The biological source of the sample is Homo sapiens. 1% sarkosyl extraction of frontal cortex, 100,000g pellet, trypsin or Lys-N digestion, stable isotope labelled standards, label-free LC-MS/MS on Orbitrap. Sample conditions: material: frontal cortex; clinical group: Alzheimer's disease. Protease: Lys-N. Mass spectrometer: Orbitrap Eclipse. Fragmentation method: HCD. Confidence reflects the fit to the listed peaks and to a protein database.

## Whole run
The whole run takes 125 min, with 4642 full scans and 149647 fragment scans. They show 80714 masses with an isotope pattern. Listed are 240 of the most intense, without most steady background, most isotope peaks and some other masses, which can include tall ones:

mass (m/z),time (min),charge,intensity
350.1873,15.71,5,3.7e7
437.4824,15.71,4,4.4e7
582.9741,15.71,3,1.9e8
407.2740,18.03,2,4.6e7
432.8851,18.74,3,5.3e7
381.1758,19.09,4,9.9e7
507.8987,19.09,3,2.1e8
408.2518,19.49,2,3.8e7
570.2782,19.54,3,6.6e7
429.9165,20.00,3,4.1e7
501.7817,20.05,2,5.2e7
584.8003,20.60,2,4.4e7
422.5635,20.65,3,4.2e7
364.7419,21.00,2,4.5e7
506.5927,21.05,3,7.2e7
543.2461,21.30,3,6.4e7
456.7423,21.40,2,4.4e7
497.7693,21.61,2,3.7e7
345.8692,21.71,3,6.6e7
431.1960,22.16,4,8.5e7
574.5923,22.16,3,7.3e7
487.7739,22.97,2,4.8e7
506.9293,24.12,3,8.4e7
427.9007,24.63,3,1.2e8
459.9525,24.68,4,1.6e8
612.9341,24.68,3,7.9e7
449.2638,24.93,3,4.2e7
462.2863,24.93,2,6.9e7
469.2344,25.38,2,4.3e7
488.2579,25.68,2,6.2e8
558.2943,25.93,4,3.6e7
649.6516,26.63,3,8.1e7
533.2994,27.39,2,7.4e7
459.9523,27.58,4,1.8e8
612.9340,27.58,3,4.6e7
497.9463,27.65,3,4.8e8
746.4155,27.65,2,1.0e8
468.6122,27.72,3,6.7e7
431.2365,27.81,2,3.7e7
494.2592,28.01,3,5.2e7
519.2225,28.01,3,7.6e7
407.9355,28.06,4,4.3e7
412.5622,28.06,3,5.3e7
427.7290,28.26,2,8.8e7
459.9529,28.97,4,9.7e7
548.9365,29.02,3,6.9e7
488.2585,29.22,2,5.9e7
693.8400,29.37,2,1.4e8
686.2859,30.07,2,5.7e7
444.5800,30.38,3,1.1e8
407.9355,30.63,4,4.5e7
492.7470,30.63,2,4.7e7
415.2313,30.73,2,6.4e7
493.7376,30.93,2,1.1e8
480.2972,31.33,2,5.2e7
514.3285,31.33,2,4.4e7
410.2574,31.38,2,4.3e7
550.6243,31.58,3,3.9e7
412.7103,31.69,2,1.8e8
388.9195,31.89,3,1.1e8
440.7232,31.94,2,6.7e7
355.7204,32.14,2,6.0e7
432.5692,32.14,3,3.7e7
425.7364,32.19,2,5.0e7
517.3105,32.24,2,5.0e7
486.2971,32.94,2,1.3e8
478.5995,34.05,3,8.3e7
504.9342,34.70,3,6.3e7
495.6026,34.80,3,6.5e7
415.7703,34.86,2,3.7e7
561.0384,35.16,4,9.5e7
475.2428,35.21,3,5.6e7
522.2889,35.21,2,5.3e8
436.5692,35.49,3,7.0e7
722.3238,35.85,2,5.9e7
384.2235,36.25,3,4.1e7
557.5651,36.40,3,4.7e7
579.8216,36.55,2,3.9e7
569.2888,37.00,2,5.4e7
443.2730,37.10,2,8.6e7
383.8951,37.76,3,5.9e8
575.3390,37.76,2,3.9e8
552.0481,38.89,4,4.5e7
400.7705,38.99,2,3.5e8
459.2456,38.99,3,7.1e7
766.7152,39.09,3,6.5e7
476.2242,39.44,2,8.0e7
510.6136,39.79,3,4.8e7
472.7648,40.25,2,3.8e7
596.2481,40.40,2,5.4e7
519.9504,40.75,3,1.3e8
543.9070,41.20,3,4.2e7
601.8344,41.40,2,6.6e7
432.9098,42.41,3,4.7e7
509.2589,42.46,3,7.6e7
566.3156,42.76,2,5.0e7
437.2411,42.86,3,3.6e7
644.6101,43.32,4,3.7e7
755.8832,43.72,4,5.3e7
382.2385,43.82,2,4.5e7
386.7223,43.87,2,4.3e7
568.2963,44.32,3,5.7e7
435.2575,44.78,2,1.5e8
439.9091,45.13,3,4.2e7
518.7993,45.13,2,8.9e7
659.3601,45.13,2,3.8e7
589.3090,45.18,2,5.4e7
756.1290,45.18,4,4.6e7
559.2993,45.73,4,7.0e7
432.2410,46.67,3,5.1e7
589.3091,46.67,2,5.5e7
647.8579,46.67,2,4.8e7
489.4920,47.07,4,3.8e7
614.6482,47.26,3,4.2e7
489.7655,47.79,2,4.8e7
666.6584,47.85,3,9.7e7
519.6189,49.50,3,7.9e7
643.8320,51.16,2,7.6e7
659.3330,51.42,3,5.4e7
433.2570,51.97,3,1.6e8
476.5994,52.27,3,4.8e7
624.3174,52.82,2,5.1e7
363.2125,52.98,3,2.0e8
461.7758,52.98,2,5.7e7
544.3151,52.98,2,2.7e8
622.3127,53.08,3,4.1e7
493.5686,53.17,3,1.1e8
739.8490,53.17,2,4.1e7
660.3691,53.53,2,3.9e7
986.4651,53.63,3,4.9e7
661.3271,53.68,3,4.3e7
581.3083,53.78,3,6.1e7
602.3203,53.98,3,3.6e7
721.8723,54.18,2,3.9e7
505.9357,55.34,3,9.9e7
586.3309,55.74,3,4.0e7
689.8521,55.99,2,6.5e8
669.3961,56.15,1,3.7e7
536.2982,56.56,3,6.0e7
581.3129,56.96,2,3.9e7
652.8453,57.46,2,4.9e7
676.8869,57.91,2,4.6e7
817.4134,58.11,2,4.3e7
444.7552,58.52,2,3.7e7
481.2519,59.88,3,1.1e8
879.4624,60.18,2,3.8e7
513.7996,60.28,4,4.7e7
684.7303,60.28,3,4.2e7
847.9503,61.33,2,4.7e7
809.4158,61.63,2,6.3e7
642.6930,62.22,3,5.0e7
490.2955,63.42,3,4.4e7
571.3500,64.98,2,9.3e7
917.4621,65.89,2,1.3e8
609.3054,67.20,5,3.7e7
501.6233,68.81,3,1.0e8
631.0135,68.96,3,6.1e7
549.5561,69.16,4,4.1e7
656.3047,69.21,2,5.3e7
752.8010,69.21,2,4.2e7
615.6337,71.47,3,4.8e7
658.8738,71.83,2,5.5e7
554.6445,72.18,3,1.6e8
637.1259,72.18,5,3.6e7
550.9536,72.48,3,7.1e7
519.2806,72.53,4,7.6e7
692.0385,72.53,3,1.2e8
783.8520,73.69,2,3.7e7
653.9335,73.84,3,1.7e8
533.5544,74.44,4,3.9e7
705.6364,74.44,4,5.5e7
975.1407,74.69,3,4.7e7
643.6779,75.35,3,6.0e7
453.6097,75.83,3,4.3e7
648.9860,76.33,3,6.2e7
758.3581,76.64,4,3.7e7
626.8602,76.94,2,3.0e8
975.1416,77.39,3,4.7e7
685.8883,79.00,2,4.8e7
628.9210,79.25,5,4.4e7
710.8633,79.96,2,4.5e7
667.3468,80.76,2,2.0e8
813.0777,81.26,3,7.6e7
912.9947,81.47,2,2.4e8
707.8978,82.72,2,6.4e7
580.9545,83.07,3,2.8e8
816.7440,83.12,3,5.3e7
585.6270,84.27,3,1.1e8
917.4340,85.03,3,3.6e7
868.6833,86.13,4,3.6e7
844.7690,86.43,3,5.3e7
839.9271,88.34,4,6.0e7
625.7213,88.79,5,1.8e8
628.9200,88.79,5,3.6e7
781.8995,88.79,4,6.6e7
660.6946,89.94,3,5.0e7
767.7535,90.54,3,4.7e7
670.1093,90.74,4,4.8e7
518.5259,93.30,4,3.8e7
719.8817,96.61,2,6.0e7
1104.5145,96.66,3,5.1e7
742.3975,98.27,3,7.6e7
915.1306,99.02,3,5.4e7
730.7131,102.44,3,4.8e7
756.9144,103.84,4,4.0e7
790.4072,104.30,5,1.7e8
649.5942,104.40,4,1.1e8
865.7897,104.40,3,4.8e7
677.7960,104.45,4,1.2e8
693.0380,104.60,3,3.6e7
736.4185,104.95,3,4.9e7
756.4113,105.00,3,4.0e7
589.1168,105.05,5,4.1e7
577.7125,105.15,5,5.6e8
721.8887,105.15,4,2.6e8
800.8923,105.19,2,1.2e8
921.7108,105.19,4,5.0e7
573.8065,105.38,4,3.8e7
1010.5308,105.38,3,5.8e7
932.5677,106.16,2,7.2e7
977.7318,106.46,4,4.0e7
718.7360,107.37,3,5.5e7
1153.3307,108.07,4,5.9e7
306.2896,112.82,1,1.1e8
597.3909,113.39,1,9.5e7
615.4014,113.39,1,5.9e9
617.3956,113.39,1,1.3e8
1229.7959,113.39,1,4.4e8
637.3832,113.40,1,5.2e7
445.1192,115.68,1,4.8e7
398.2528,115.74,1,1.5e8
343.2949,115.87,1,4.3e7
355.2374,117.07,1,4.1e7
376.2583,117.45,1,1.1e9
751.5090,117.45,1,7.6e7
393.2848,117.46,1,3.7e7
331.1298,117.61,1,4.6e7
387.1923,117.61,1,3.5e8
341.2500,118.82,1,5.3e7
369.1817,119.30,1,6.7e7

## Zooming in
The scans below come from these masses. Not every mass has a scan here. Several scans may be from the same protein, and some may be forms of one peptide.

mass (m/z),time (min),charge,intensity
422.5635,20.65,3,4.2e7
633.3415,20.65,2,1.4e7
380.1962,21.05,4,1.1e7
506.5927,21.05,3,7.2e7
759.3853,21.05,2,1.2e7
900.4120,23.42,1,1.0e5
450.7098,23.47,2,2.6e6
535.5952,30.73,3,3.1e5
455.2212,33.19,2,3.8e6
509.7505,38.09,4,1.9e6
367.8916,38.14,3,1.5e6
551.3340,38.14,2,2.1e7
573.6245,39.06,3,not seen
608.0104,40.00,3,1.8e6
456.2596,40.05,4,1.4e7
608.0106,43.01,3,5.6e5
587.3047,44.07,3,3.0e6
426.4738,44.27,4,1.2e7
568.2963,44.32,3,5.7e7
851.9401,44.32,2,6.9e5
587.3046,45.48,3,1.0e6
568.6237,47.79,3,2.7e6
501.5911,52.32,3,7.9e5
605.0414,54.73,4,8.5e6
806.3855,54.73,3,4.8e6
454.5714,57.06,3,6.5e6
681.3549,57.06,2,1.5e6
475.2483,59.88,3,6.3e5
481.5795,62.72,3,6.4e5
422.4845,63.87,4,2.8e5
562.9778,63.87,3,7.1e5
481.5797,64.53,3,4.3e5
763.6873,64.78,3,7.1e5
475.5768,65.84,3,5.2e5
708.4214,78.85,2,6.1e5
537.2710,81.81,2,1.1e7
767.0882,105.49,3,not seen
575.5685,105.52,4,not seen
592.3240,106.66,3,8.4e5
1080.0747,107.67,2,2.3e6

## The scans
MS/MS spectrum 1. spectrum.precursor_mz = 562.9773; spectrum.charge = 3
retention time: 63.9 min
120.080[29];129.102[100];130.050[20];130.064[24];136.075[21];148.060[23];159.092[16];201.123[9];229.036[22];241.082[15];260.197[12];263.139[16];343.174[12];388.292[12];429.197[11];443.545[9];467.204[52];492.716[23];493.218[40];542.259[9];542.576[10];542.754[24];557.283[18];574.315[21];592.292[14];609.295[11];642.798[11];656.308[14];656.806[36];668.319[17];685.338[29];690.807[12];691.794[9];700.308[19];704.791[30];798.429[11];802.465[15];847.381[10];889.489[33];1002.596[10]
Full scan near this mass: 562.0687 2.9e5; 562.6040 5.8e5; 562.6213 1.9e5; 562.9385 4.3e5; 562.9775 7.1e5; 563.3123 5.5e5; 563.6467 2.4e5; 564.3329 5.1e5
Leading candidate: KNQWQLSADDLKKL (highly likely)
Peak identities: 260.20: y2 +KL | 388.29: y3 +K | 802.47: y7 | 889.49: y8 +S | 1002.60: y9 +L | 557.28: b4 | 685.34: b5 +Q | 343.17: b5²⁺ | 798.43: b6 +L | 668.32: b5-NH3 | 159.09: imm. W

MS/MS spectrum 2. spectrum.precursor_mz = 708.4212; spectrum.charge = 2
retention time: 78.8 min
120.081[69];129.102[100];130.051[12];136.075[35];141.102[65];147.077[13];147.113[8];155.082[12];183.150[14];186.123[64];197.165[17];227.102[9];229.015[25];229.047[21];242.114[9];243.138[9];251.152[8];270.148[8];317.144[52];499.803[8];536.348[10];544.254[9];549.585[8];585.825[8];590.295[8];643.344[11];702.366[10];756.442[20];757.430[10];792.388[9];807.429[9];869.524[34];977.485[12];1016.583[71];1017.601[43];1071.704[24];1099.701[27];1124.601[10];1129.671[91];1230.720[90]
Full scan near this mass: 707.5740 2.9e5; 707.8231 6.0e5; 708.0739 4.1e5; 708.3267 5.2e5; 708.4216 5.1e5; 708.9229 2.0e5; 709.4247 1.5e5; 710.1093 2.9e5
Leading candidate: K(cam)TLFILRGLPGSG (more likely than not) or (cam)-KTLFILRGLPGSG (less likely)
The peaks do not settle the modification site.
Peak identities for the leading candidate: 317.14: y4 | 643.34: y7 +RGL | 756.44: y8 +L | 869.52: y9 +I | 1016.58: y10 +F | 1129.67: y11 +L | 1230.72: y12 +T | 1099.70: b9 | 270.15: b2-NH3 | 1071.70: a9 | 155.08: internal-PG | 242.11: internal-PGS | 120.08: imm. F

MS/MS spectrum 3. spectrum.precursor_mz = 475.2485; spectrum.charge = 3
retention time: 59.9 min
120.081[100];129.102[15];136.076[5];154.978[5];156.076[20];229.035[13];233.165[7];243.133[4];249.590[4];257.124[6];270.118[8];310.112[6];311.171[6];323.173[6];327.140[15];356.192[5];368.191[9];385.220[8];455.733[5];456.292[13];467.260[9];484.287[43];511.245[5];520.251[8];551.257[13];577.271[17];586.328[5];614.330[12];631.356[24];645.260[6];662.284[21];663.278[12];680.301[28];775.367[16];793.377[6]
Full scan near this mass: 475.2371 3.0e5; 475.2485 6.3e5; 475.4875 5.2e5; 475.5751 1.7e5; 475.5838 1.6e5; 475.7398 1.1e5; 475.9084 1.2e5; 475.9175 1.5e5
Leading candidate: KAGQVFLEE(-h2o)LGNH (more likely than not) or KAGQVFLE(-h2o)ELGNH (less likely)
The peaks do not settle the modification site.
Peak identities for the leading candidate: 156.08: y1 +H | 270.12: y2 +N | 327.14: y3 +G | 551.26: y5 +E(-h2o)L | 680.30: y6 +E | 793.38: y7 +L | 385.22: b4 | 484.29: b5 +V | 631.36: b6 +F | 310.11: y3-NH3 | 662.28: y6-H2O | 663.28: y6-NH3 | 775.37: y7-H2O | 120.08: b3-H2O²⁺ | 368.19: b4-NH3 | 467.26: b5-NH3 | 614.33: b6-NH3 | 456.29: a5 | 243.13: internal-LE | 257.12: internal-AGQ | 356.19: internal-AGQV

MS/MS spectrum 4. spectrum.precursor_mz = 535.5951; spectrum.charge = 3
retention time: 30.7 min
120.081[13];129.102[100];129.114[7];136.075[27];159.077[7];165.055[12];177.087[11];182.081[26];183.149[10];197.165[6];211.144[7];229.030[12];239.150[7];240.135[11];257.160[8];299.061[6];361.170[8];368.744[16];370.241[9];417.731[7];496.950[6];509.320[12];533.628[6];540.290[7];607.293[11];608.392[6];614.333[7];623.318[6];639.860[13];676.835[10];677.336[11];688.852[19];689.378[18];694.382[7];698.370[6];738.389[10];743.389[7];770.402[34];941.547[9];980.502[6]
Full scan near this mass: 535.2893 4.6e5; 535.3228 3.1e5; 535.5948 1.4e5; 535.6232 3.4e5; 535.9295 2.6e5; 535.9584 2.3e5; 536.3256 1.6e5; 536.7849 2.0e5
Leading candidate: KYRDGTKMVSADAY (highly likely)
Peak identities: 182.08: y1 +Y | 980.50: b8 | 540.29: b9²⁺ +V | 676.84: b12²⁺ +SAD | 129.11: imm. R | 136.08: imm. Y | 677.34: b12²⁺ iso1

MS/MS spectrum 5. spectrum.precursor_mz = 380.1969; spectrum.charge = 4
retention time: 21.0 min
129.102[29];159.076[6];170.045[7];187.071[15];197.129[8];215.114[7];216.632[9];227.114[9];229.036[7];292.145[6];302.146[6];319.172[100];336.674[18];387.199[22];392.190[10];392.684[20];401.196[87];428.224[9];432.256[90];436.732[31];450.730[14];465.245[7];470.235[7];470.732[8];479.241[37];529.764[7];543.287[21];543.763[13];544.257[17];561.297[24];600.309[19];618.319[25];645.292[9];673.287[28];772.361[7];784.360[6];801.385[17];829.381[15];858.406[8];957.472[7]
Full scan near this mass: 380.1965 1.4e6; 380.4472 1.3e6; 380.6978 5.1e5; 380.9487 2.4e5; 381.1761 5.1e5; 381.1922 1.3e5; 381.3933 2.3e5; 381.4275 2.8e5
Leading candidate: KGGSRGEEVGELSRG (highly likely)
Peak identities: 319.17: y3 +SRG | 432.26: y4 +L | 216.63: y4²⁺ | 561.30: y5 +E | 618.32: y6 +G | 336.67: b7²⁺ | 801.39: b8 +E | 401.20: b8²⁺ | 450.73: b9²⁺ +V | 957.47: b10 +G | 479.24: b10²⁺ | 543.76: b11²⁺ +E | 600.31: b12²⁺ +L | 215.11: y2-NH3 | 302.15: y3-NH3 | 543.29: y5-H2O | 784.36: b8-NH3 | 392.19: b8-H2O²⁺ | 392.68: b8-NH3²⁺ | 470.24: b10-H2O²⁺ | 470.73: b10-NH3²⁺ | 159.08: internal-GE-CO | 187.07: internal-GE

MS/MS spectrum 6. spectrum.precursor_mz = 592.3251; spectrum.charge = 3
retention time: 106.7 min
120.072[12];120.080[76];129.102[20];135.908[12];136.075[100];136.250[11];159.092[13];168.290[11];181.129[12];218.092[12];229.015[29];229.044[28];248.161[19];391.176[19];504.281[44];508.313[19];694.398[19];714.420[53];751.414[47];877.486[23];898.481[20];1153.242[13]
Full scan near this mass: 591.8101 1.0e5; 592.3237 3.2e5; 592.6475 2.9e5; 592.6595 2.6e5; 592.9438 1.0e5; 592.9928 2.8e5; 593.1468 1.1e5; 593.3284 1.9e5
Leading candidate: KDFLPLYFGWFLTK (almost certain)
Peak identities: 248.16: y2 +TK | 181.13: y3²⁺ +L | 508.31: y4 +F | 694.40: y5 +W | 751.41: y6 +G | 898.48: y7 +F | 504.28: b4 | 714.42: b6 +PL | 877.49: b7 +Y | 129.10: y1-H2O | 391.18: internal-FGW | 120.08: imm. F | 136.08: imm. Y | 159.09: imm. W

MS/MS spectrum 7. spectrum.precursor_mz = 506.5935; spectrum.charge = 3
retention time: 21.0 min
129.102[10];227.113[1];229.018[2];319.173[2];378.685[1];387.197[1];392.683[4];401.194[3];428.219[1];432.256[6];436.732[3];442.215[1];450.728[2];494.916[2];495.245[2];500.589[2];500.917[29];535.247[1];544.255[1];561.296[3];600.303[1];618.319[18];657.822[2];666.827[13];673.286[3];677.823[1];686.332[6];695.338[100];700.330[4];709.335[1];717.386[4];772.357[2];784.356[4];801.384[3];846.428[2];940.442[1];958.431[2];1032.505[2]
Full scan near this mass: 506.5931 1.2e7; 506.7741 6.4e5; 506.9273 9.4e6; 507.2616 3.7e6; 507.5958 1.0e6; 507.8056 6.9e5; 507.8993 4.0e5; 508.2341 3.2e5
Same neutral mass as scan 5, in a different charge state and at about the same time. The peaks in common include that scan's b8, b8²⁺, b9²⁺, b12²⁺, y3, y4, y5 and y6.
Leading candidate: KGGSRGEEVGELSRG (almost certain)
Peak identities: 319.17: y3 +SRG | 432.26: y4 +L | 561.30: y5 +E | 618.32: y6 +G | 717.39: y7 +V | 846.43: y8 +E | 666.83: y13²⁺ | 695.34: y14²⁺ +G | 801.38: b8 | 401.19: b8²⁺ | 450.73: b9²⁺ +V | 600.30: b12²⁺ +GEL | 657.82: y13-H2O²⁺ | 686.33: y14-H2O²⁺ | 784.36: b8-NH3 | 392.68: b8-NH3²⁺ | 442.22: b9-NH3²⁺ | 940.44: b10-NH3 | 535.25: b11-NH3²⁺ | 500.59: prec-H2O³⁺ | 500.92: prec-NH3³⁺

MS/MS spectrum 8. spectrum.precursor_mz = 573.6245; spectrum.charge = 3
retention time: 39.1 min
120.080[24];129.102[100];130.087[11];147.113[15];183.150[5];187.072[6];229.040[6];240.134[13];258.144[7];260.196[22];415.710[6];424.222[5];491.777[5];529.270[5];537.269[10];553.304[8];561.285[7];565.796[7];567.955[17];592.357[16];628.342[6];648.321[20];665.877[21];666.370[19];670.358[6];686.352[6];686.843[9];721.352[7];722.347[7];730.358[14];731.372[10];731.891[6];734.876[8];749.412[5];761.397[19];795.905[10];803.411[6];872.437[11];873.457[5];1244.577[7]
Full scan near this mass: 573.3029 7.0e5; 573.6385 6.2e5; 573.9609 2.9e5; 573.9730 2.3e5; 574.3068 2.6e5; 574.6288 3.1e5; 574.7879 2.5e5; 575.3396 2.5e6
Leading candidate: KEKNQW(ox)QLSADDLK (highly likely)
Peak identities: 147.11: y1 +K | 260.20: y2 +L | 561.29: y5 +ADD | 648.32: y6 +S | 761.40: y7 +L | 731.37: y12²⁺ | 795.91: y13²⁺ +E | 258.14: b2 +KE | 628.34: b5 +KNQ | 415.71: b6²⁺ +W(ox) | 730.36: b12²⁺ | 129.10: y1-H2O | 130.09: y1-NH3 | 872.44: y8-NH3 | 537.27: y9-H2O²⁺ | 240.13: b2-H2O | 721.35: b12-H2O²⁺ | 567.96: prec-NH3³⁺ | 187.07: internal-AD

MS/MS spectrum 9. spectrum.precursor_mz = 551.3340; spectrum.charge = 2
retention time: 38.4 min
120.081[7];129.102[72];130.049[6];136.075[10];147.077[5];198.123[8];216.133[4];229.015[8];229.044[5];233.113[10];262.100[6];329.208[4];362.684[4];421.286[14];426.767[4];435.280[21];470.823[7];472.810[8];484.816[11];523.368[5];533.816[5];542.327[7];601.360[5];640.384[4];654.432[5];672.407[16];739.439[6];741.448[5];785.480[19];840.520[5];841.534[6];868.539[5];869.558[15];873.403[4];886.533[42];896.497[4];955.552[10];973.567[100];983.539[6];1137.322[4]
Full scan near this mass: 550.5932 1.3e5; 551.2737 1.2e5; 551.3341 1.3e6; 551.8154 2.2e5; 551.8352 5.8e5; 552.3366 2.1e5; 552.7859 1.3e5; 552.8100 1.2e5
Leading candidate: KSTLARVIVD (almost certain)
Peak identities: 233.11: y2 +VD | 601.36: y5 +RVI | 672.41: y6 +A | 785.48: y7 +L | 886.53: y8 +T | 973.57: y9 +S | 216.13: b2 +KS | 329.21: b6²⁺ | 869.56: b8 +VI | 435.28: b8²⁺ | 484.82: b9²⁺ +V | 868.54: y8-H2O | 955.55: y9-H2O | 198.12: b2-H2O | 640.38: b6-NH3 | 739.44: b7-NH3 | 426.77: b8-NH3²⁺ | 542.33: prec-H2O²⁺

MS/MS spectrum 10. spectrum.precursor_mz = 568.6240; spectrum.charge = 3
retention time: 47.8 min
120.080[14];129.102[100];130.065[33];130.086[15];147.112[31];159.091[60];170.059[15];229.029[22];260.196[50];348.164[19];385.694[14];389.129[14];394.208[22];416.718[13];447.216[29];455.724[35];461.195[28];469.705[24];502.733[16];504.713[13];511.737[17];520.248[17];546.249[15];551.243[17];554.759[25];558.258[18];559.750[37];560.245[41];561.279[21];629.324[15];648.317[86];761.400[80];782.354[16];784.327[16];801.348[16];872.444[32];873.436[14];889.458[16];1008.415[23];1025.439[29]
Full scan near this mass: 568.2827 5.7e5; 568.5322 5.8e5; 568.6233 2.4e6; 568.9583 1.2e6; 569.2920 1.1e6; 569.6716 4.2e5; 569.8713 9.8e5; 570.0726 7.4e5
Relative to scan 8, the neutral mass is about 15.00 Da lighter. Shared peaks include scan 8's y1, y2, y6 and y7.
Leading candidate: KEKN(deam)QWQLSADDLK (more likely than not) or KEKNQ(deam)WQLSADDLK (less likely)
The peaks do not settle the modification site.
Peak identities for the leading candidate: 147.11: y1 +K | 260.20: y2 +L | 648.32: y6 | 761.40: y7 +L | 889.46: y8 +Q | 629.32: b5 | 129.10: y1-H2O | 130.09: y1-NH3 | 389.13: internal-SADD | 159.09: imm. W

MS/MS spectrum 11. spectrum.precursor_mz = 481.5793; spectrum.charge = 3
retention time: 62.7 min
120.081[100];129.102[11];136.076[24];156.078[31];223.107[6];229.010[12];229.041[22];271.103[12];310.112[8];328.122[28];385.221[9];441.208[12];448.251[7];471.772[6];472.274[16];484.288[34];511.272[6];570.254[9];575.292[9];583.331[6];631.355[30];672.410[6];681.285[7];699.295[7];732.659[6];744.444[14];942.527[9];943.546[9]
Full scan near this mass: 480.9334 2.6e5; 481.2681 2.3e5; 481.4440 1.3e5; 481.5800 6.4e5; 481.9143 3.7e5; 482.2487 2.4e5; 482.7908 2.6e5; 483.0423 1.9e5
Leading candidate: KAGQVFLEELGN(deam)H (almost certain)
Peak identities: 156.08: y1 +H | 271.10: y2 +N(deam) | 328.12: y3 +G | 441.21: y4 +L | 570.25: y5 +E | 699.30: y6 +E | 385.22: b4 | 484.29: b5 +V | 631.36: b6 +F | 744.44: b7 +L | 681.29: y6-H2O | 120.08: b3-H2O²⁺

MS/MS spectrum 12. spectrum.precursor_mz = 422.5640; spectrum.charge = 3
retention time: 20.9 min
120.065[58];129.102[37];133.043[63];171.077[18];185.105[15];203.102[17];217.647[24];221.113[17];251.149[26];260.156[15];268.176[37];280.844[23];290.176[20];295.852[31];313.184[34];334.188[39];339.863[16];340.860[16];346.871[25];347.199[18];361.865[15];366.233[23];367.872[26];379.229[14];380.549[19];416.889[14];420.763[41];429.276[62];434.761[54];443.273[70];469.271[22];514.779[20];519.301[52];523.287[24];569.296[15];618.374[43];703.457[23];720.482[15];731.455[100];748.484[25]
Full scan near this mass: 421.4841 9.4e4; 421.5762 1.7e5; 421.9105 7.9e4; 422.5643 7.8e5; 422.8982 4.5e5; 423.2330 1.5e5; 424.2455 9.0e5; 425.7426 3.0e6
Leading candidate: KRPPGVLHC(cam)TT (almost certain)
Peak identities: 120.07: y1 +T | 221.11: y2 +T | 569.30: y10²⁺ | 748.48: b7 | 443.27: b8²⁺ +H | 523.29: b9²⁺ +C(cam) | 203.10: y2-H2O | 268.18: b2-NH3 | 519.30: b5-NH3 | 260.16: b5-NH3²⁺ | 618.37: b6-NH3 | 731.46: b7-NH3 | 366.23: b7-NH3²⁺ | 434.76: b8-NH3²⁺ | 514.78: b9-NH3²⁺ | 720.48: a7 | 416.89: prec-NH3³⁺ | 251.15: internal-LH | 133.04: imm. C(cam)

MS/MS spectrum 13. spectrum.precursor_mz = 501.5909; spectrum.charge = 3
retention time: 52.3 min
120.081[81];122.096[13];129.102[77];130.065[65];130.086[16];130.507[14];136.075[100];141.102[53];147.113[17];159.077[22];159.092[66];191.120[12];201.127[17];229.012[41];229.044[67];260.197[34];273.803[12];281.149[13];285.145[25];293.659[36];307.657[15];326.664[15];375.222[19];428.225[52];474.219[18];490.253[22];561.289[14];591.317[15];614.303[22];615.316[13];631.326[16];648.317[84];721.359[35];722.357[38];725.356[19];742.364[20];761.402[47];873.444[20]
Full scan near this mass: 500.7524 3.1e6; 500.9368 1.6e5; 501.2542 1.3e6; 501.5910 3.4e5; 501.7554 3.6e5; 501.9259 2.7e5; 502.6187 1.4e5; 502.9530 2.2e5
Relative to scan 8, this peptide measures about 216.10 Da lighter. The peaks in common include that scan's y1, y2, y5, y6 and y7. Shifted by that mass, divided by the ion's charge: scan 8's b6²⁺ to 307.66 (b4²⁺ here).
Leading candidate: (cam)-KNQWQLSADDLK (more likely than not) or K(cam)NQWQLSADDLK (less likely)
The peaks do not settle the modification site.
Peak identities for the leading candidate: 147.11: y1 +K | 260.20: y2 +L | 375.22: y3 +D | 490.25: y4 +D | 561.29: y5 +A | 281.15: y5²⁺ | 648.32: y6 +S | 761.40: y7 +L | 428.23: b3 +(cam)-KNQ | 614.30: b4 +W | 307.66: b4²⁺ | 742.36: b5 +Q | 129.10: y1-H2O | 130.09: y1-NH3 | 159.09: imm. W

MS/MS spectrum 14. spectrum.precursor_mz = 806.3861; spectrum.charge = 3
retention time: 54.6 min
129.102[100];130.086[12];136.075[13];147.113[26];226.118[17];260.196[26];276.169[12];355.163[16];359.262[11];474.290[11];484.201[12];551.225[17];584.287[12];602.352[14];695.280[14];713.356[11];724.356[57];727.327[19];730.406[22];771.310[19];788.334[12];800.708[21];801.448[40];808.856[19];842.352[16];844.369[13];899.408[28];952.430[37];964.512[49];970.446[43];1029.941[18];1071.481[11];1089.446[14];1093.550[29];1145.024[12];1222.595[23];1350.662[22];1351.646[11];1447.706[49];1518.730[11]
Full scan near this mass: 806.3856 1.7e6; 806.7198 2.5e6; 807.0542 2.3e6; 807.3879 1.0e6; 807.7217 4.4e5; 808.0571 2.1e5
Leading candidate: KFC(cam)DYGKAPGAEEYAQQDVLK (almost certain)
Peak identities: 147.11: y1 +K | 260.20: y2 +L | 359.26: y3 +V | 474.29: y4 +D | 602.35: y5 +Q | 730.41: y6 +Q | 801.45: y7 +A | 964.51: y8 +Y | 1093.55: y9 +E | 1222.60: y10 +E | 1350.66: y12 +GA | 1447.71: y13 +P | 724.36: y13²⁺ | 1518.73: y14 +A | 1071.48: y19²⁺ | 1145.02: y20²⁺ +F | 276.17: b2 +KF | 551.23: b4 +C(cam)D | 771.31: b6 +YG | 899.41: b7 +K | 970.45: b8 +A | 727.33: b13²⁺ | 808.86: b14²⁺ +Y | 844.37: b15²⁺ +A | 1029.94: b18²⁺ +QQD | 129.10: y1-H2O | 130.09: y1-NH3 | 952.43: b8-H2O | 800.71: prec-NH3³⁺ | 226.12: internal-APG | 355.16: internal-PGAE | 484.20: internal-PGAEE | 136.08: imm. Y

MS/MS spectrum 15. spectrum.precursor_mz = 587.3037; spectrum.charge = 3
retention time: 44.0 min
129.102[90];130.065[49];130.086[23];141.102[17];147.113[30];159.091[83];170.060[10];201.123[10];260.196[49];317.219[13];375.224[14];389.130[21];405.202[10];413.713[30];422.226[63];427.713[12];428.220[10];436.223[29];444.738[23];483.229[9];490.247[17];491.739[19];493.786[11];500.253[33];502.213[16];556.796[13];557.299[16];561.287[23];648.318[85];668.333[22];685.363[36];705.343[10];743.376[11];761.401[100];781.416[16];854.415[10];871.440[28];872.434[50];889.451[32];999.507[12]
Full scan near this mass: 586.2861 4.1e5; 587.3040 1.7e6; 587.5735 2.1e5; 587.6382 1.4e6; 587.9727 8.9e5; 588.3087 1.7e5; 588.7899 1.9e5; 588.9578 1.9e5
Leading candidate: (cam)-KEKNQWQLSADDLK (about even) or KEK(cam)NQWQLSADDLK (less likely) or KE(cam)KNQWQLSADDLK (less likely)
The peaks do not settle the modification site.
Peak identities for the leading candidate: 147.11: y1 +K | 260.20: y2 +L | 375.22: y3 +D | 490.25: y4 +D | 561.29: y5 +A | 648.32: y6 +S | 761.40: y7 +L | 889.45: y8 +Q | 557.30: b4 | 685.36: b5 +Q | 871.44: b6 +W | 436.22: b6²⁺ | 999.51: b7 +Q | 500.25: b7²⁺ | 556.80: b8²⁺ +L | 129.10: y1-H2O | 130.09: y1-NH3 | 872.43: y8-NH3 | 668.33: b5-NH3 | 854.42: b6-NH3 | 427.71: b6-NH3²⁺ | 491.74: b7-NH3²⁺ | 201.12: internal-LS | 389.13: internal-SADD | 159.09: imm. W

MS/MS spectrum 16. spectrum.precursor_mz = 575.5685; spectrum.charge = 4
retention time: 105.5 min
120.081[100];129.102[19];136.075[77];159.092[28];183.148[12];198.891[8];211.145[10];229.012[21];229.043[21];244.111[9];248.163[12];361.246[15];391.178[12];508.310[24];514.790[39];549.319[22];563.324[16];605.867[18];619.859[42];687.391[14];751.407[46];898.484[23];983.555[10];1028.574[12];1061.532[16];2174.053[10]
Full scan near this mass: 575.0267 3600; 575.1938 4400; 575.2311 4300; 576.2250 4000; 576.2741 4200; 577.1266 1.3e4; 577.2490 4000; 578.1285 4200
Against scan 6, the neutral mass is about 524.29 Da heavier. Shared peaks include that scan's y2, y4, y6 and y7. Moved by the same mass: that scan's b4 to 1028.57 (b9 here).
Leading candidate: KPGLEKDFLPLYFGWFLTK (highly likely)
Peak identities: 248.16: y2 +TK | 361.25: y3 +L | 508.31: y4 +F | 751.41: y6 +GW | 898.48: y7 +F | 1061.53: y8 +Y | 1028.57: b9 | 514.79: b9²⁺ | 563.32: b10²⁺ +P | 619.86: b11²⁺ +L | 129.10: y1-H2O | 183.15: internal-LP-CO | 211.15: internal-LP | 391.18: internal-FGW | 120.08: imm. F | 136.08: imm. Y | 159.09: imm. W

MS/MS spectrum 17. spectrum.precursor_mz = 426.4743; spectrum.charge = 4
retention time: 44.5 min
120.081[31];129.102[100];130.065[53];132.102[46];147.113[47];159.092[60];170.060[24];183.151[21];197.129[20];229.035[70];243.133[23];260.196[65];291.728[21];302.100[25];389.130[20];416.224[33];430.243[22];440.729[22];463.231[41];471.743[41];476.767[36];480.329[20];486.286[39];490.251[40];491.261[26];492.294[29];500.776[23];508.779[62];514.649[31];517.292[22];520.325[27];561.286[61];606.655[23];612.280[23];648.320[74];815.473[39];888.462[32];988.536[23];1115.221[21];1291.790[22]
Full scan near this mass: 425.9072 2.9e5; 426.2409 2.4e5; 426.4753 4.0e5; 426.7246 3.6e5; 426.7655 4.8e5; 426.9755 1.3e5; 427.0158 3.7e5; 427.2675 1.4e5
Relative to scan 8, this peptide measures about 15.98 Da lighter. Shared peaks include that scan's y1, y2, y5 and y6.
Leading candidate: KEKNQWQLSADDLK (highly likely)
Peak identities: 147.11: y1 +K | 260.20: y2 +L | 490.25: y4 +DD | 561.29: y5 +A | 648.32: y6 +S | 471.74: b7²⁺ | 129.10: y1-H2O | 463.23: b7-NH3²⁺ | 302.10: internal-ADD | 389.13: internal-SADD | 159.09: imm. W

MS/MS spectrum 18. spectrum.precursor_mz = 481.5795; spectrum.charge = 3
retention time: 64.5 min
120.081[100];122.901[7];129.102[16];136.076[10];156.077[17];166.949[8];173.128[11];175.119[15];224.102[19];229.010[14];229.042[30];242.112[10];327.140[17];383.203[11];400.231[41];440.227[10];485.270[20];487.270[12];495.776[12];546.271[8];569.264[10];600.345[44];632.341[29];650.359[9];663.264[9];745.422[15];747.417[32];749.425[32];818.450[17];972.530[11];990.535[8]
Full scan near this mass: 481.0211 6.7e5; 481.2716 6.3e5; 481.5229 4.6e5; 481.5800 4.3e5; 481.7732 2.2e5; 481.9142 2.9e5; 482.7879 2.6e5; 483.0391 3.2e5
Leading candidate: KAGQ(deam)VFLEELGNH (highly likely)
Peak identities: 156.08: y1 +H | 327.14: y3 +GN | 440.23: y4 +L | 569.26: y5 +E | 485.27: b5 | 632.34: b6 +F | 745.42: b7 +L | 120.08: b3-H2O²⁺

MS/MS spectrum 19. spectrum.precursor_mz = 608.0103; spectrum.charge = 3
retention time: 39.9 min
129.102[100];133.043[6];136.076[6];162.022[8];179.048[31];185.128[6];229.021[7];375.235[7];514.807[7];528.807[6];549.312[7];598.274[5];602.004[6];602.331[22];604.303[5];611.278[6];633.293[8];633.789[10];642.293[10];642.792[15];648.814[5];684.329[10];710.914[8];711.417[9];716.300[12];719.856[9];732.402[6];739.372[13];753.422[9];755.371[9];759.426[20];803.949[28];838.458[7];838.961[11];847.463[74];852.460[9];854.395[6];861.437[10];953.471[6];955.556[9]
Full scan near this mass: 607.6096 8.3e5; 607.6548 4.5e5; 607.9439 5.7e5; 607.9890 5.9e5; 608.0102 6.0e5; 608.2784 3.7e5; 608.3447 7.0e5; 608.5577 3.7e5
Leading candidate: KSTLARVIVDKYRDGT (highly likely)
Peak identities: 611.28: y5 | 739.37: y6 +K | 854.40: y7 +D | 953.47: y8 +V | 753.42: y13²⁺ | 803.95: y14²⁺ +T | 847.46: y15²⁺ +S | 838.46: y15-H2O²⁺ | 602.00: prec-H2O³⁺ | 602.33: prec-NH3³⁺ | 136.08: imm. Y | 838.96: y15-H2O²⁺ iso1

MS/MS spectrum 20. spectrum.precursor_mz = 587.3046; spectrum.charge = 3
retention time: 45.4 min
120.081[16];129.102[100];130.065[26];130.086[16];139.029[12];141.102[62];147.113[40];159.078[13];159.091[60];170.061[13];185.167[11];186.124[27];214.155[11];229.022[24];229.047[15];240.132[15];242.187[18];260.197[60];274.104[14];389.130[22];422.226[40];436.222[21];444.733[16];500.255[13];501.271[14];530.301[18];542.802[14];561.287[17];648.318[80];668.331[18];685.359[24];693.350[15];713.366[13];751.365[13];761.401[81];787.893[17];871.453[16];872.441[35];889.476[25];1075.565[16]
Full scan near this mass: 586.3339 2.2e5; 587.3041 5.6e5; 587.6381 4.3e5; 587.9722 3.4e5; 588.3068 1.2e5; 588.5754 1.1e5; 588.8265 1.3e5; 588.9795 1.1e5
Against scan 17, the neutral mass is about 57.02 Da heavier. Shared peaks include that scan's y1, y2, y5 and y6. Shifted by that mass, divided by the ion's charge: that scan's b7²⁺ to 500.26.
Leading candidate: (cam)-KEKNQWQLSADDLK (more likely than not) or K(cam)EKNQWQLSADDLK (less likely)
The peaks do not settle the modification site.
Peak identities for the leading candidate: 147.11: y1 +K | 260.20: y2 +L | 561.29: y5 +ADD | 648.32: y6 +S | 761.40: y7 +L | 889.48: y8 +Q | 787.89: y13²⁺ | 186.12: b1 +(cam)-K | 685.36: b5 | 871.45: b6 +W | 436.22: b6²⁺ | 500.26: b7²⁺ +Q | 693.35: b11²⁺ | 129.10: y1-H2O | 130.09: y1-NH3 | 242.19: y2-H2O | 872.44: y8-NH3 | 668.33: b5-NH3 | 159.08: internal-SA | 274.10: internal-SAD | 389.13: internal-SADD | 159.09: imm. W

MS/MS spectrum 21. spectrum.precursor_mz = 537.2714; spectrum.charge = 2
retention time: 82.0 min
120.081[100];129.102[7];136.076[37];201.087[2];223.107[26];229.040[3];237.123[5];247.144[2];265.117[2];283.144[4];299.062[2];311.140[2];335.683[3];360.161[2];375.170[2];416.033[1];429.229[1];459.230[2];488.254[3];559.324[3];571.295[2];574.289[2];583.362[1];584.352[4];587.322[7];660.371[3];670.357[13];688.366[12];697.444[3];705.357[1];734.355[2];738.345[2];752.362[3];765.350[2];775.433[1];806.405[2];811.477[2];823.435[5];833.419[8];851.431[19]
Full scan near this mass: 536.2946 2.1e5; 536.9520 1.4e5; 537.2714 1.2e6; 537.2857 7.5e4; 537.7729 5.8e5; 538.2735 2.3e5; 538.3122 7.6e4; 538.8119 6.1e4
Leading candidate: KMDLVTYFG (almost certain)
Peak identities: 223.11: y2 +FG | 375.17: b3 +KMD | 488.25: b4 +L | 587.32: b5 +V | 688.37: b6 +T | 851.43: b7 +Y | 670.36: b6-H2O | 335.68: b6-H2O²⁺ | 833.42: b7-H2O | 559.32: a5 | 660.37: a6 | 823.44: a7 | 237.12: internal-TY-CO | 265.12: internal-TY | 283.14: internal-YF-CO | 311.14: internal-YF | 360.16: internal-MDL | 459.23: internal-MDLV | 120.08: imm. F | 136.08: imm. Y

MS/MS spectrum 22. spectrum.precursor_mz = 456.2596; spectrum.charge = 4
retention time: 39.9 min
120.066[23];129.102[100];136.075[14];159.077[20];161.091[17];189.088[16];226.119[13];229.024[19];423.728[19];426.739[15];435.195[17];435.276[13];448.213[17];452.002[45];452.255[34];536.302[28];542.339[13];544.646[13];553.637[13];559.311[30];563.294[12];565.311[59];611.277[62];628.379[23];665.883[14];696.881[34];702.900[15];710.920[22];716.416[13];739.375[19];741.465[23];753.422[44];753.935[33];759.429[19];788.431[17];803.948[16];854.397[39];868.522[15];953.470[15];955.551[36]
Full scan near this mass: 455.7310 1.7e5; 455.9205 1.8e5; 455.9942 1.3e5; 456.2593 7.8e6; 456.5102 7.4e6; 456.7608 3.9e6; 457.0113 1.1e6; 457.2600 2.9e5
The same neutral mass as scan 19, at another charge and at about the same time. Shared peaks include that scan's y5, y6, y7, y8, y13²⁺ and y14²⁺.
Leading candidate: KSTLARVIVDKYRDGT (almost certain)
Peak identities: 120.07: y1 +T | 448.21: y4 +RDG | 611.28: y5 +Y | 739.38: y6 +K | 854.40: y7 +D | 953.47: y8 +V | 696.88: y12²⁺ | 753.42: y13²⁺ +L | 803.95: y14²⁺ +T | 536.30: y14³⁺ | 565.31: y15³⁺ +S | 435.28: b8²⁺ | 159.08: y2-H2O | 452.00: prec-NH3⁴⁺ | 161.09: internal-ST-CO | 189.09: internal-ST | 435.20: internal-YRD | 563.29: internal-DKYR | 136.08: imm. Y | 452.26: prec-NH3⁴⁺ iso1

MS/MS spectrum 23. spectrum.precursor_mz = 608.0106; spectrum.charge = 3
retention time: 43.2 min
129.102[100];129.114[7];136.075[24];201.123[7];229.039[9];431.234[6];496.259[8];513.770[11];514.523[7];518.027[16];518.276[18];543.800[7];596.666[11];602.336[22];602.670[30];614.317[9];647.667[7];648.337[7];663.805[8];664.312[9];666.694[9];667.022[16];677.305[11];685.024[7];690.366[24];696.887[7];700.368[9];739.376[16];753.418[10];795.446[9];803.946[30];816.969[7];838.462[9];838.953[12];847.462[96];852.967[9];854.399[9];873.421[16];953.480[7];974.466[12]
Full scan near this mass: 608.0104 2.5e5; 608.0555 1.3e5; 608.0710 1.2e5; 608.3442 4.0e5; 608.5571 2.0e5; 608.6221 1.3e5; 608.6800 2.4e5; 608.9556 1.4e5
The same neutral mass as scan 22, in a different charge state, but 3 min later. Recurring here: scan 22's y6, y7, y8, y12²⁺, y13²⁺ and y14²⁺.
Leading candidate: KSTLARVIVDKYRDGT (highly likely)
Peak identities: 739.38: y6 | 854.40: y7 +D | 953.48: y8 +V | 696.89: y12²⁺ | 753.42: y13²⁺ +L | 803.95: y14²⁺ +T | 847.46: y15²⁺ +S | 795.45: y14-NH3²⁺ | 838.46: y15-H2O²⁺ | 838.95: y15-NH3²⁺ | 602.34: prec-NH3³⁺ | 129.11: imm. R | 136.08: imm. Y | 602.67: prec-NH3³⁺ iso1

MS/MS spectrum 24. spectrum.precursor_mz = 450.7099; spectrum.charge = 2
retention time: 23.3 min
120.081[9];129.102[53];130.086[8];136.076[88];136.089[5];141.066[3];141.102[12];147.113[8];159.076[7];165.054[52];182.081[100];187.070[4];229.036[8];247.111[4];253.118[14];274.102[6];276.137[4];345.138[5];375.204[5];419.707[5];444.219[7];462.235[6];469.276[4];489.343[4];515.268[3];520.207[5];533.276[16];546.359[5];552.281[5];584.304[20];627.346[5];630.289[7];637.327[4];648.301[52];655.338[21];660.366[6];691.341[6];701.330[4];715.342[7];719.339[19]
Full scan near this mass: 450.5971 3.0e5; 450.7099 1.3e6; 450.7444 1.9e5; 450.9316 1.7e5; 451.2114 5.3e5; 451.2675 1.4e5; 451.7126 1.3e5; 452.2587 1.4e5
Leading candidate: KM(ox)VSADAY (almost certain)
Peak identities: 182.08: y1 +Y | 253.12: y2 +A | 276.14: b2 +KM(ox) | 375.20: b3 +V | 462.24: b4 +S | 533.28: b5 +A | 648.30: b6 +D | 719.34: b7 +A | 469.28: b5-CH4SO | 515.27: b5-H2O | 584.30: b6-CH4SO | 630.29: b6-H2O | 655.34: b7-CH4SO | 701.33: b7-H2O | 691.34: a7 | 141.07: internal-SA-H2O | 159.08: internal-SA | 187.07: internal-AD | 247.11: internal-M(ox)V | 274.10: internal-SAD | 345.14: internal-SADA | 136.08: imm. Y

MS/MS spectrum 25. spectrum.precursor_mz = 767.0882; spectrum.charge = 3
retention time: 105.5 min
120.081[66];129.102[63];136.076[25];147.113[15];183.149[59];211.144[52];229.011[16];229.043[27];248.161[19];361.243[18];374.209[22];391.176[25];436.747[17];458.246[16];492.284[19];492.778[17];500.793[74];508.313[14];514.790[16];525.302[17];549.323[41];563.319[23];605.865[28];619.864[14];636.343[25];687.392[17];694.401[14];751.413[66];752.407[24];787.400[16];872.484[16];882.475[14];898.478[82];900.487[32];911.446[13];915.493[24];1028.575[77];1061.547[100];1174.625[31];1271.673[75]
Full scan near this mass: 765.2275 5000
Same neutral mass as scan 16, at another charge and at about the same time. The peaks in common include scan 16's b10²⁺, b11²⁺, y2, y3, y4, y6, y7 and y8.
Leading candidate: KPGLEKDFLPLYFGWFLTK (almost certain)
Peak identities: 147.11: y1 +K | 248.16: y2 +T | 361.24: y3 +L | 508.31: y4 +F | 694.40: y5 +W | 751.41: y6 +G | 898.48: y7 +F | 1061.55: y8 +Y | 1174.63: y9 +L | 1271.67: y10 +P | 636.34: y10²⁺ | 525.30: b5 | 915.49: b8 +KDF | 458.25: b8²⁺ | 1028.58: b9 +L | 514.79: b9²⁺ | 563.32: b10²⁺ +P | 619.86: b11²⁺ +L | 129.10: y1-H2O | 183.15: internal-LP-CO | 211.14: internal-LP | 374.21: internal-PLY | 391.18: internal-FGW | 120.08: imm. F | 136.08: imm. Y

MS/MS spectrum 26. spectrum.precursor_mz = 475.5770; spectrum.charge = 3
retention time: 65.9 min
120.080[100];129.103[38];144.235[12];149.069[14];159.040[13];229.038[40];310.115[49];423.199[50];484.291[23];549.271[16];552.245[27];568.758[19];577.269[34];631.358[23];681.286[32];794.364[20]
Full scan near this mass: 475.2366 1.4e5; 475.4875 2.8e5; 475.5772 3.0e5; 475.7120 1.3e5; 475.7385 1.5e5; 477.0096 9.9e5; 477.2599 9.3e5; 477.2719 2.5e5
Against scan 11, the neutral mass is about 18.01 Da lighter. Recurring here: scan 11's b5 and b6. Shifted by that mass: scan 11's y3 to 310.12, y4 to 423.20, y5 to 552.25, y6 to 681.29.
Leading candidate: KAGQVFLEELGN(-nh3)H (more likely than not)
Peak identities: 310.12: y3 +GN(-nh3)H | 423.20: y4 +L | 552.25: y5 +E | 681.29: y6 +E | 794.36: y7 +L | 484.29: b5 | 631.36: b6 +F | 120.08: b3-H2O²⁺

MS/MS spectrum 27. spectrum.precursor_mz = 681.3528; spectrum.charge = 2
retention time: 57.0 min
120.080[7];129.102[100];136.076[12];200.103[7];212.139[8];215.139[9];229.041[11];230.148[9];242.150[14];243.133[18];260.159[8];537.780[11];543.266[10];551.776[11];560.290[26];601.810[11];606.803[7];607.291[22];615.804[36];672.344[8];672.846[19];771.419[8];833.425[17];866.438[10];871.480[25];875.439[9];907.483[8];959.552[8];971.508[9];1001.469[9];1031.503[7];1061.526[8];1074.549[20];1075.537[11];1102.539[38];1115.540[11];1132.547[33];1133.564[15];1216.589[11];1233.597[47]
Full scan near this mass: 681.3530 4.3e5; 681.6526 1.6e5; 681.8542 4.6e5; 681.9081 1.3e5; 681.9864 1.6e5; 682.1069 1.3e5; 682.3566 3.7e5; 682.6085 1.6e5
Leading candidate: KTAWRLDC(cam)AQL (almost certain)
Peak identities: 260.16: y2 +QL | 875.44: y7 | 1061.53: y8 +W | 1132.55: y9 +A | 1233.60: y10 +T | 230.15: b2 +KT | 871.48: b7 | 1031.50: b8 +C(cam) | 1102.54: b9 +A | 551.78: b9²⁺ | 615.80: b10²⁺ +Q | 242.15: y2-H2O | 243.13: y2-NH3 | 1115.54: y9-NH3 | 1216.59: y10-NH3 | 212.14: b2-H2O | 543.27: b9-NH3²⁺ | 606.80: b10-H2O²⁺ | 607.29: b10-NH3²⁺ | 1074.55: a9 | 672.34: prec-H2O²⁺ | 672.85: prec-NH3²⁺ | 200.10: internal-AQ

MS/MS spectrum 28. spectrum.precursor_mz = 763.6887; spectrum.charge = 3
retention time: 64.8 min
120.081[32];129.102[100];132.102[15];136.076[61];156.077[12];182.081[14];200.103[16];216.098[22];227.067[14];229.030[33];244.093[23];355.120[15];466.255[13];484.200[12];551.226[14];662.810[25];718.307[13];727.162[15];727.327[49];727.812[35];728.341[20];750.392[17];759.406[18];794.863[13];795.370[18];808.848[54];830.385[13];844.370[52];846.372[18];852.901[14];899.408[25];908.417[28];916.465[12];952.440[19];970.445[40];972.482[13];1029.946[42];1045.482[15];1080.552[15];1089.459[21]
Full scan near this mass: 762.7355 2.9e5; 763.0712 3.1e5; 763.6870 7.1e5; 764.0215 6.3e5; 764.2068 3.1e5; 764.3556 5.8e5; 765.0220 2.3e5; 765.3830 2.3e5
Relative to scan 14, the neutral mass is about 128.09 Da lighter. Shared peaks include that scan's b4, b7, b8, b13²⁺, b14²⁺, b15²⁺ and b18²⁺. Shifted by that mass: that scan's y2 to 132.10 (y1 here).
Leading candidate: KFC(cam)DYGKAPGAEEYAQQDVL (almost certain)
Peak identities: 132.10: y1 +L | 551.23: b4 | 899.41: b7 +YGK | 970.45: b8 +A | 662.81: b12²⁺ | 727.33: b13²⁺ +E | 808.85: b14²⁺ +Y | 844.37: b15²⁺ +A | 908.42: b16²⁺ +Q | 1029.95: b18²⁺ +QD | 952.44: b8-H2O | 718.31: b13-H2O²⁺ | 200.10: internal-AQ | 216.10: internal-QD-CO | 244.09: internal-QD | 484.20: internal-PGAEE | 120.08: imm. F | 136.08: imm. Y

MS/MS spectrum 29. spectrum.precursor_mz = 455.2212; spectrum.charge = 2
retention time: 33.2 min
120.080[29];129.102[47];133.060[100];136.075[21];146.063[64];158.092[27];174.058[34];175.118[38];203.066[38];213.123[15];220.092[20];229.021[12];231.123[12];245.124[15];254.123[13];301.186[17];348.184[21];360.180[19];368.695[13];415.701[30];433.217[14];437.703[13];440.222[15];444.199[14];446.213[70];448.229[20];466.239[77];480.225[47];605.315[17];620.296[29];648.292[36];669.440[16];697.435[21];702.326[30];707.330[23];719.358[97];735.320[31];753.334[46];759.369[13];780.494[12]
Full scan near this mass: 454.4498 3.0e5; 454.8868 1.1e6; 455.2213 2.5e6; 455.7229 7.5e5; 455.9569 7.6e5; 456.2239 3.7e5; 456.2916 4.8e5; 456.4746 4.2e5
Leading candidate: (ac)-MNRGFSR (highly likely)
Peak identities: 175.12: y1 +R | 466.24: y4 +GFS | 368.70: y6²⁺ +NR | 174.06: b1 +(ac)-M | 444.20: b3 +NR | 648.29: b5 +GF | 735.32: b6 +S | 158.09: y1-NH3 | 245.12: y2-NH3 | 448.23: y4-H2O | 605.32: y5-NH3 | 719.36: y6-NH3 | 360.18: y6-NH3²⁺ | 146.06: a1 | 620.30: a5 | 707.33: a6 | 446.21: prec-H2O²⁺ | 120.08: imm. F

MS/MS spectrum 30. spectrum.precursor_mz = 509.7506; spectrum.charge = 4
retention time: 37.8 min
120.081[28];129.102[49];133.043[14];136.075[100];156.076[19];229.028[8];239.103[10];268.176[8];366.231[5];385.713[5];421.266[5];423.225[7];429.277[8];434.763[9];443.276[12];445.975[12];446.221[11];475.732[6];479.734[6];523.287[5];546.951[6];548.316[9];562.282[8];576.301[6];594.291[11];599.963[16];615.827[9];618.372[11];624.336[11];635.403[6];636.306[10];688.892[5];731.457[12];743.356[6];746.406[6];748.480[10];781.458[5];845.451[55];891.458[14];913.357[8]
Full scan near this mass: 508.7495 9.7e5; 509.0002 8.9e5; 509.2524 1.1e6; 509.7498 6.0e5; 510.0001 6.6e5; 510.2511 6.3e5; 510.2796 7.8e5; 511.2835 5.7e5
Relative to scan 12, this peptide measures about 770.30 Da heavier. Recurring here: scan 12's b7, b8²⁺ and b9²⁺.
Leading candidate: KRPPGVLHC(cam)TTKFC(cam)DYG (highly likely)
Peak identities: 239.10: y2 +YG | 635.40: b6 | 748.48: b7 +L | 443.28: b8²⁺ +H | 523.29: b9²⁺ +C(cam) | 624.34: b11²⁺ +TT | 599.96: b15³⁺ | 268.18: b2-NH3 | 618.37: b6-NH3 | 731.46: b7-NH3 | 366.23: b7-NH3²⁺ | 434.76: b8-NH3²⁺ | 615.83: b11-NH3²⁺ | 120.08: imm. F | 133.04: imm. C(cam) | 136.08: imm. Y

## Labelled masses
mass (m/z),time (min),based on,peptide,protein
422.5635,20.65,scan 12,KRPPGVLHC(cam)TT,CNP
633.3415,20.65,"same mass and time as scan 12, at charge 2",KRPPGVLHC(cam)TT,CNP
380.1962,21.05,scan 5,KGGSRGEEVGELSRG,CNP
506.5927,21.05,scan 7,KGGSRGEEVGELSRG,CNP
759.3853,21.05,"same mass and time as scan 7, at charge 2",KGGSRGEEVGELSRG,CNP
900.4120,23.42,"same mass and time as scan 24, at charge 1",KM(ox)VSADAY,CNP
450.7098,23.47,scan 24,KM(ox)VSADAY,CNP
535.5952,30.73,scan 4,KYRDGTKMVSADAY,CNP
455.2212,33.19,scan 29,(ac)-MNRGFSR,CNP
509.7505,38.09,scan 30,KRPPGVLHC(cam)TTKFC(cam)DYG,CNP
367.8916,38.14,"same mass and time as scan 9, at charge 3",KSTLARVIVD,CNP
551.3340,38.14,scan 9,KSTLARVIVD,CNP
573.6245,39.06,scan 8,KEKNQW(ox)QLSADDLK,CNP
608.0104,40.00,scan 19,KSTLARVIVDKYRDGT,CNP
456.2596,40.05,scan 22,KSTLARVIVDKYRDGT,CNP
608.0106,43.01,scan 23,KSTLARVIVDKYRDGT,CNP
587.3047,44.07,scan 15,(cam)-KEKNQWQLSADDLK (only a guess),"CNP, if the peptide is right"
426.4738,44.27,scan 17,KEKNQWQLSADDLK,CNP
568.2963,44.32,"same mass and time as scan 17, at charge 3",KEKNQWQLSADDLK,CNP
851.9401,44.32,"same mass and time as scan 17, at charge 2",KEKNQWQLSADDLK,CNP
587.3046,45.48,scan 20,(cam)-KEKNQWQLSADDLK (site uncertain),CNP
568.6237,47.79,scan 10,KEKN(deam)QWQLSADDLK (site uncertain),CNP
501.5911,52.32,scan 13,(cam)-KNQWQLSADDLK (uncertain),"CNP, if the peptide is right"
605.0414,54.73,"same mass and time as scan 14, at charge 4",KFC(cam)DYGKAPGAEEYAQQDVLK,CNP
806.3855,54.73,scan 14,KFC(cam)DYGKAPGAEEYAQQDVLK,CNP
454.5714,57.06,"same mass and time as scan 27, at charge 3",KTAWRLDC(cam)AQL,CNP
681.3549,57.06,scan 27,KTAWRLDC(cam)AQL,CNP
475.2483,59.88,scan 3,KAGQVFLEE(-h2o)LGNH (site uncertain),CNP
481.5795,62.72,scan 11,KAGQVFLEELGN(deam)H,CNP
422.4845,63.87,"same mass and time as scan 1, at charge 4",KNQWQLSADDLKKL,CNP
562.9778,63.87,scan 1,KNQWQLSADDLKKL,CNP
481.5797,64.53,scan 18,KAGQ(deam)VFLEELGNH,CNP
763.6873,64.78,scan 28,KFC(cam)DYGKAPGAEEYAQQDVL,CNP
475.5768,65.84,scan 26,KAGQVFLEELGN(-nh3)H (uncertain),"CNP, if the peptide is right"
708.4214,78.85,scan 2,K(cam)TLFILRGLPGSG (site uncertain),CNP
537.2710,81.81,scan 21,KMDLVTYFG,CNP
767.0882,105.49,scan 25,KPGLEKDFLPLYFGWFLTK,CNP
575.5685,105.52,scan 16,KPGLEKDFLPLYFGWFLTK,CNP
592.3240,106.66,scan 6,KDFLPLYFGWFLTK,CNP
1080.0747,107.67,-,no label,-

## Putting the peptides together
- Scans 1, 2, 3, 4, 5, 6, 7, 8, 9, 10, 11, 12, 14, 16, 17, 18, 19, 20, 21, 22, 23, 24, 25, 27, 28, 29 and 30: 18 peptides of 2',3'-cyclic-nucleotide 3'-phosphodiesterase (CNP, P09543). These scans cover residues 1-7, 50-86, 151-196, 204-216, 235-275 and 356-370 of its 421 residues. Scans 13, 15 and 26 may belong here too.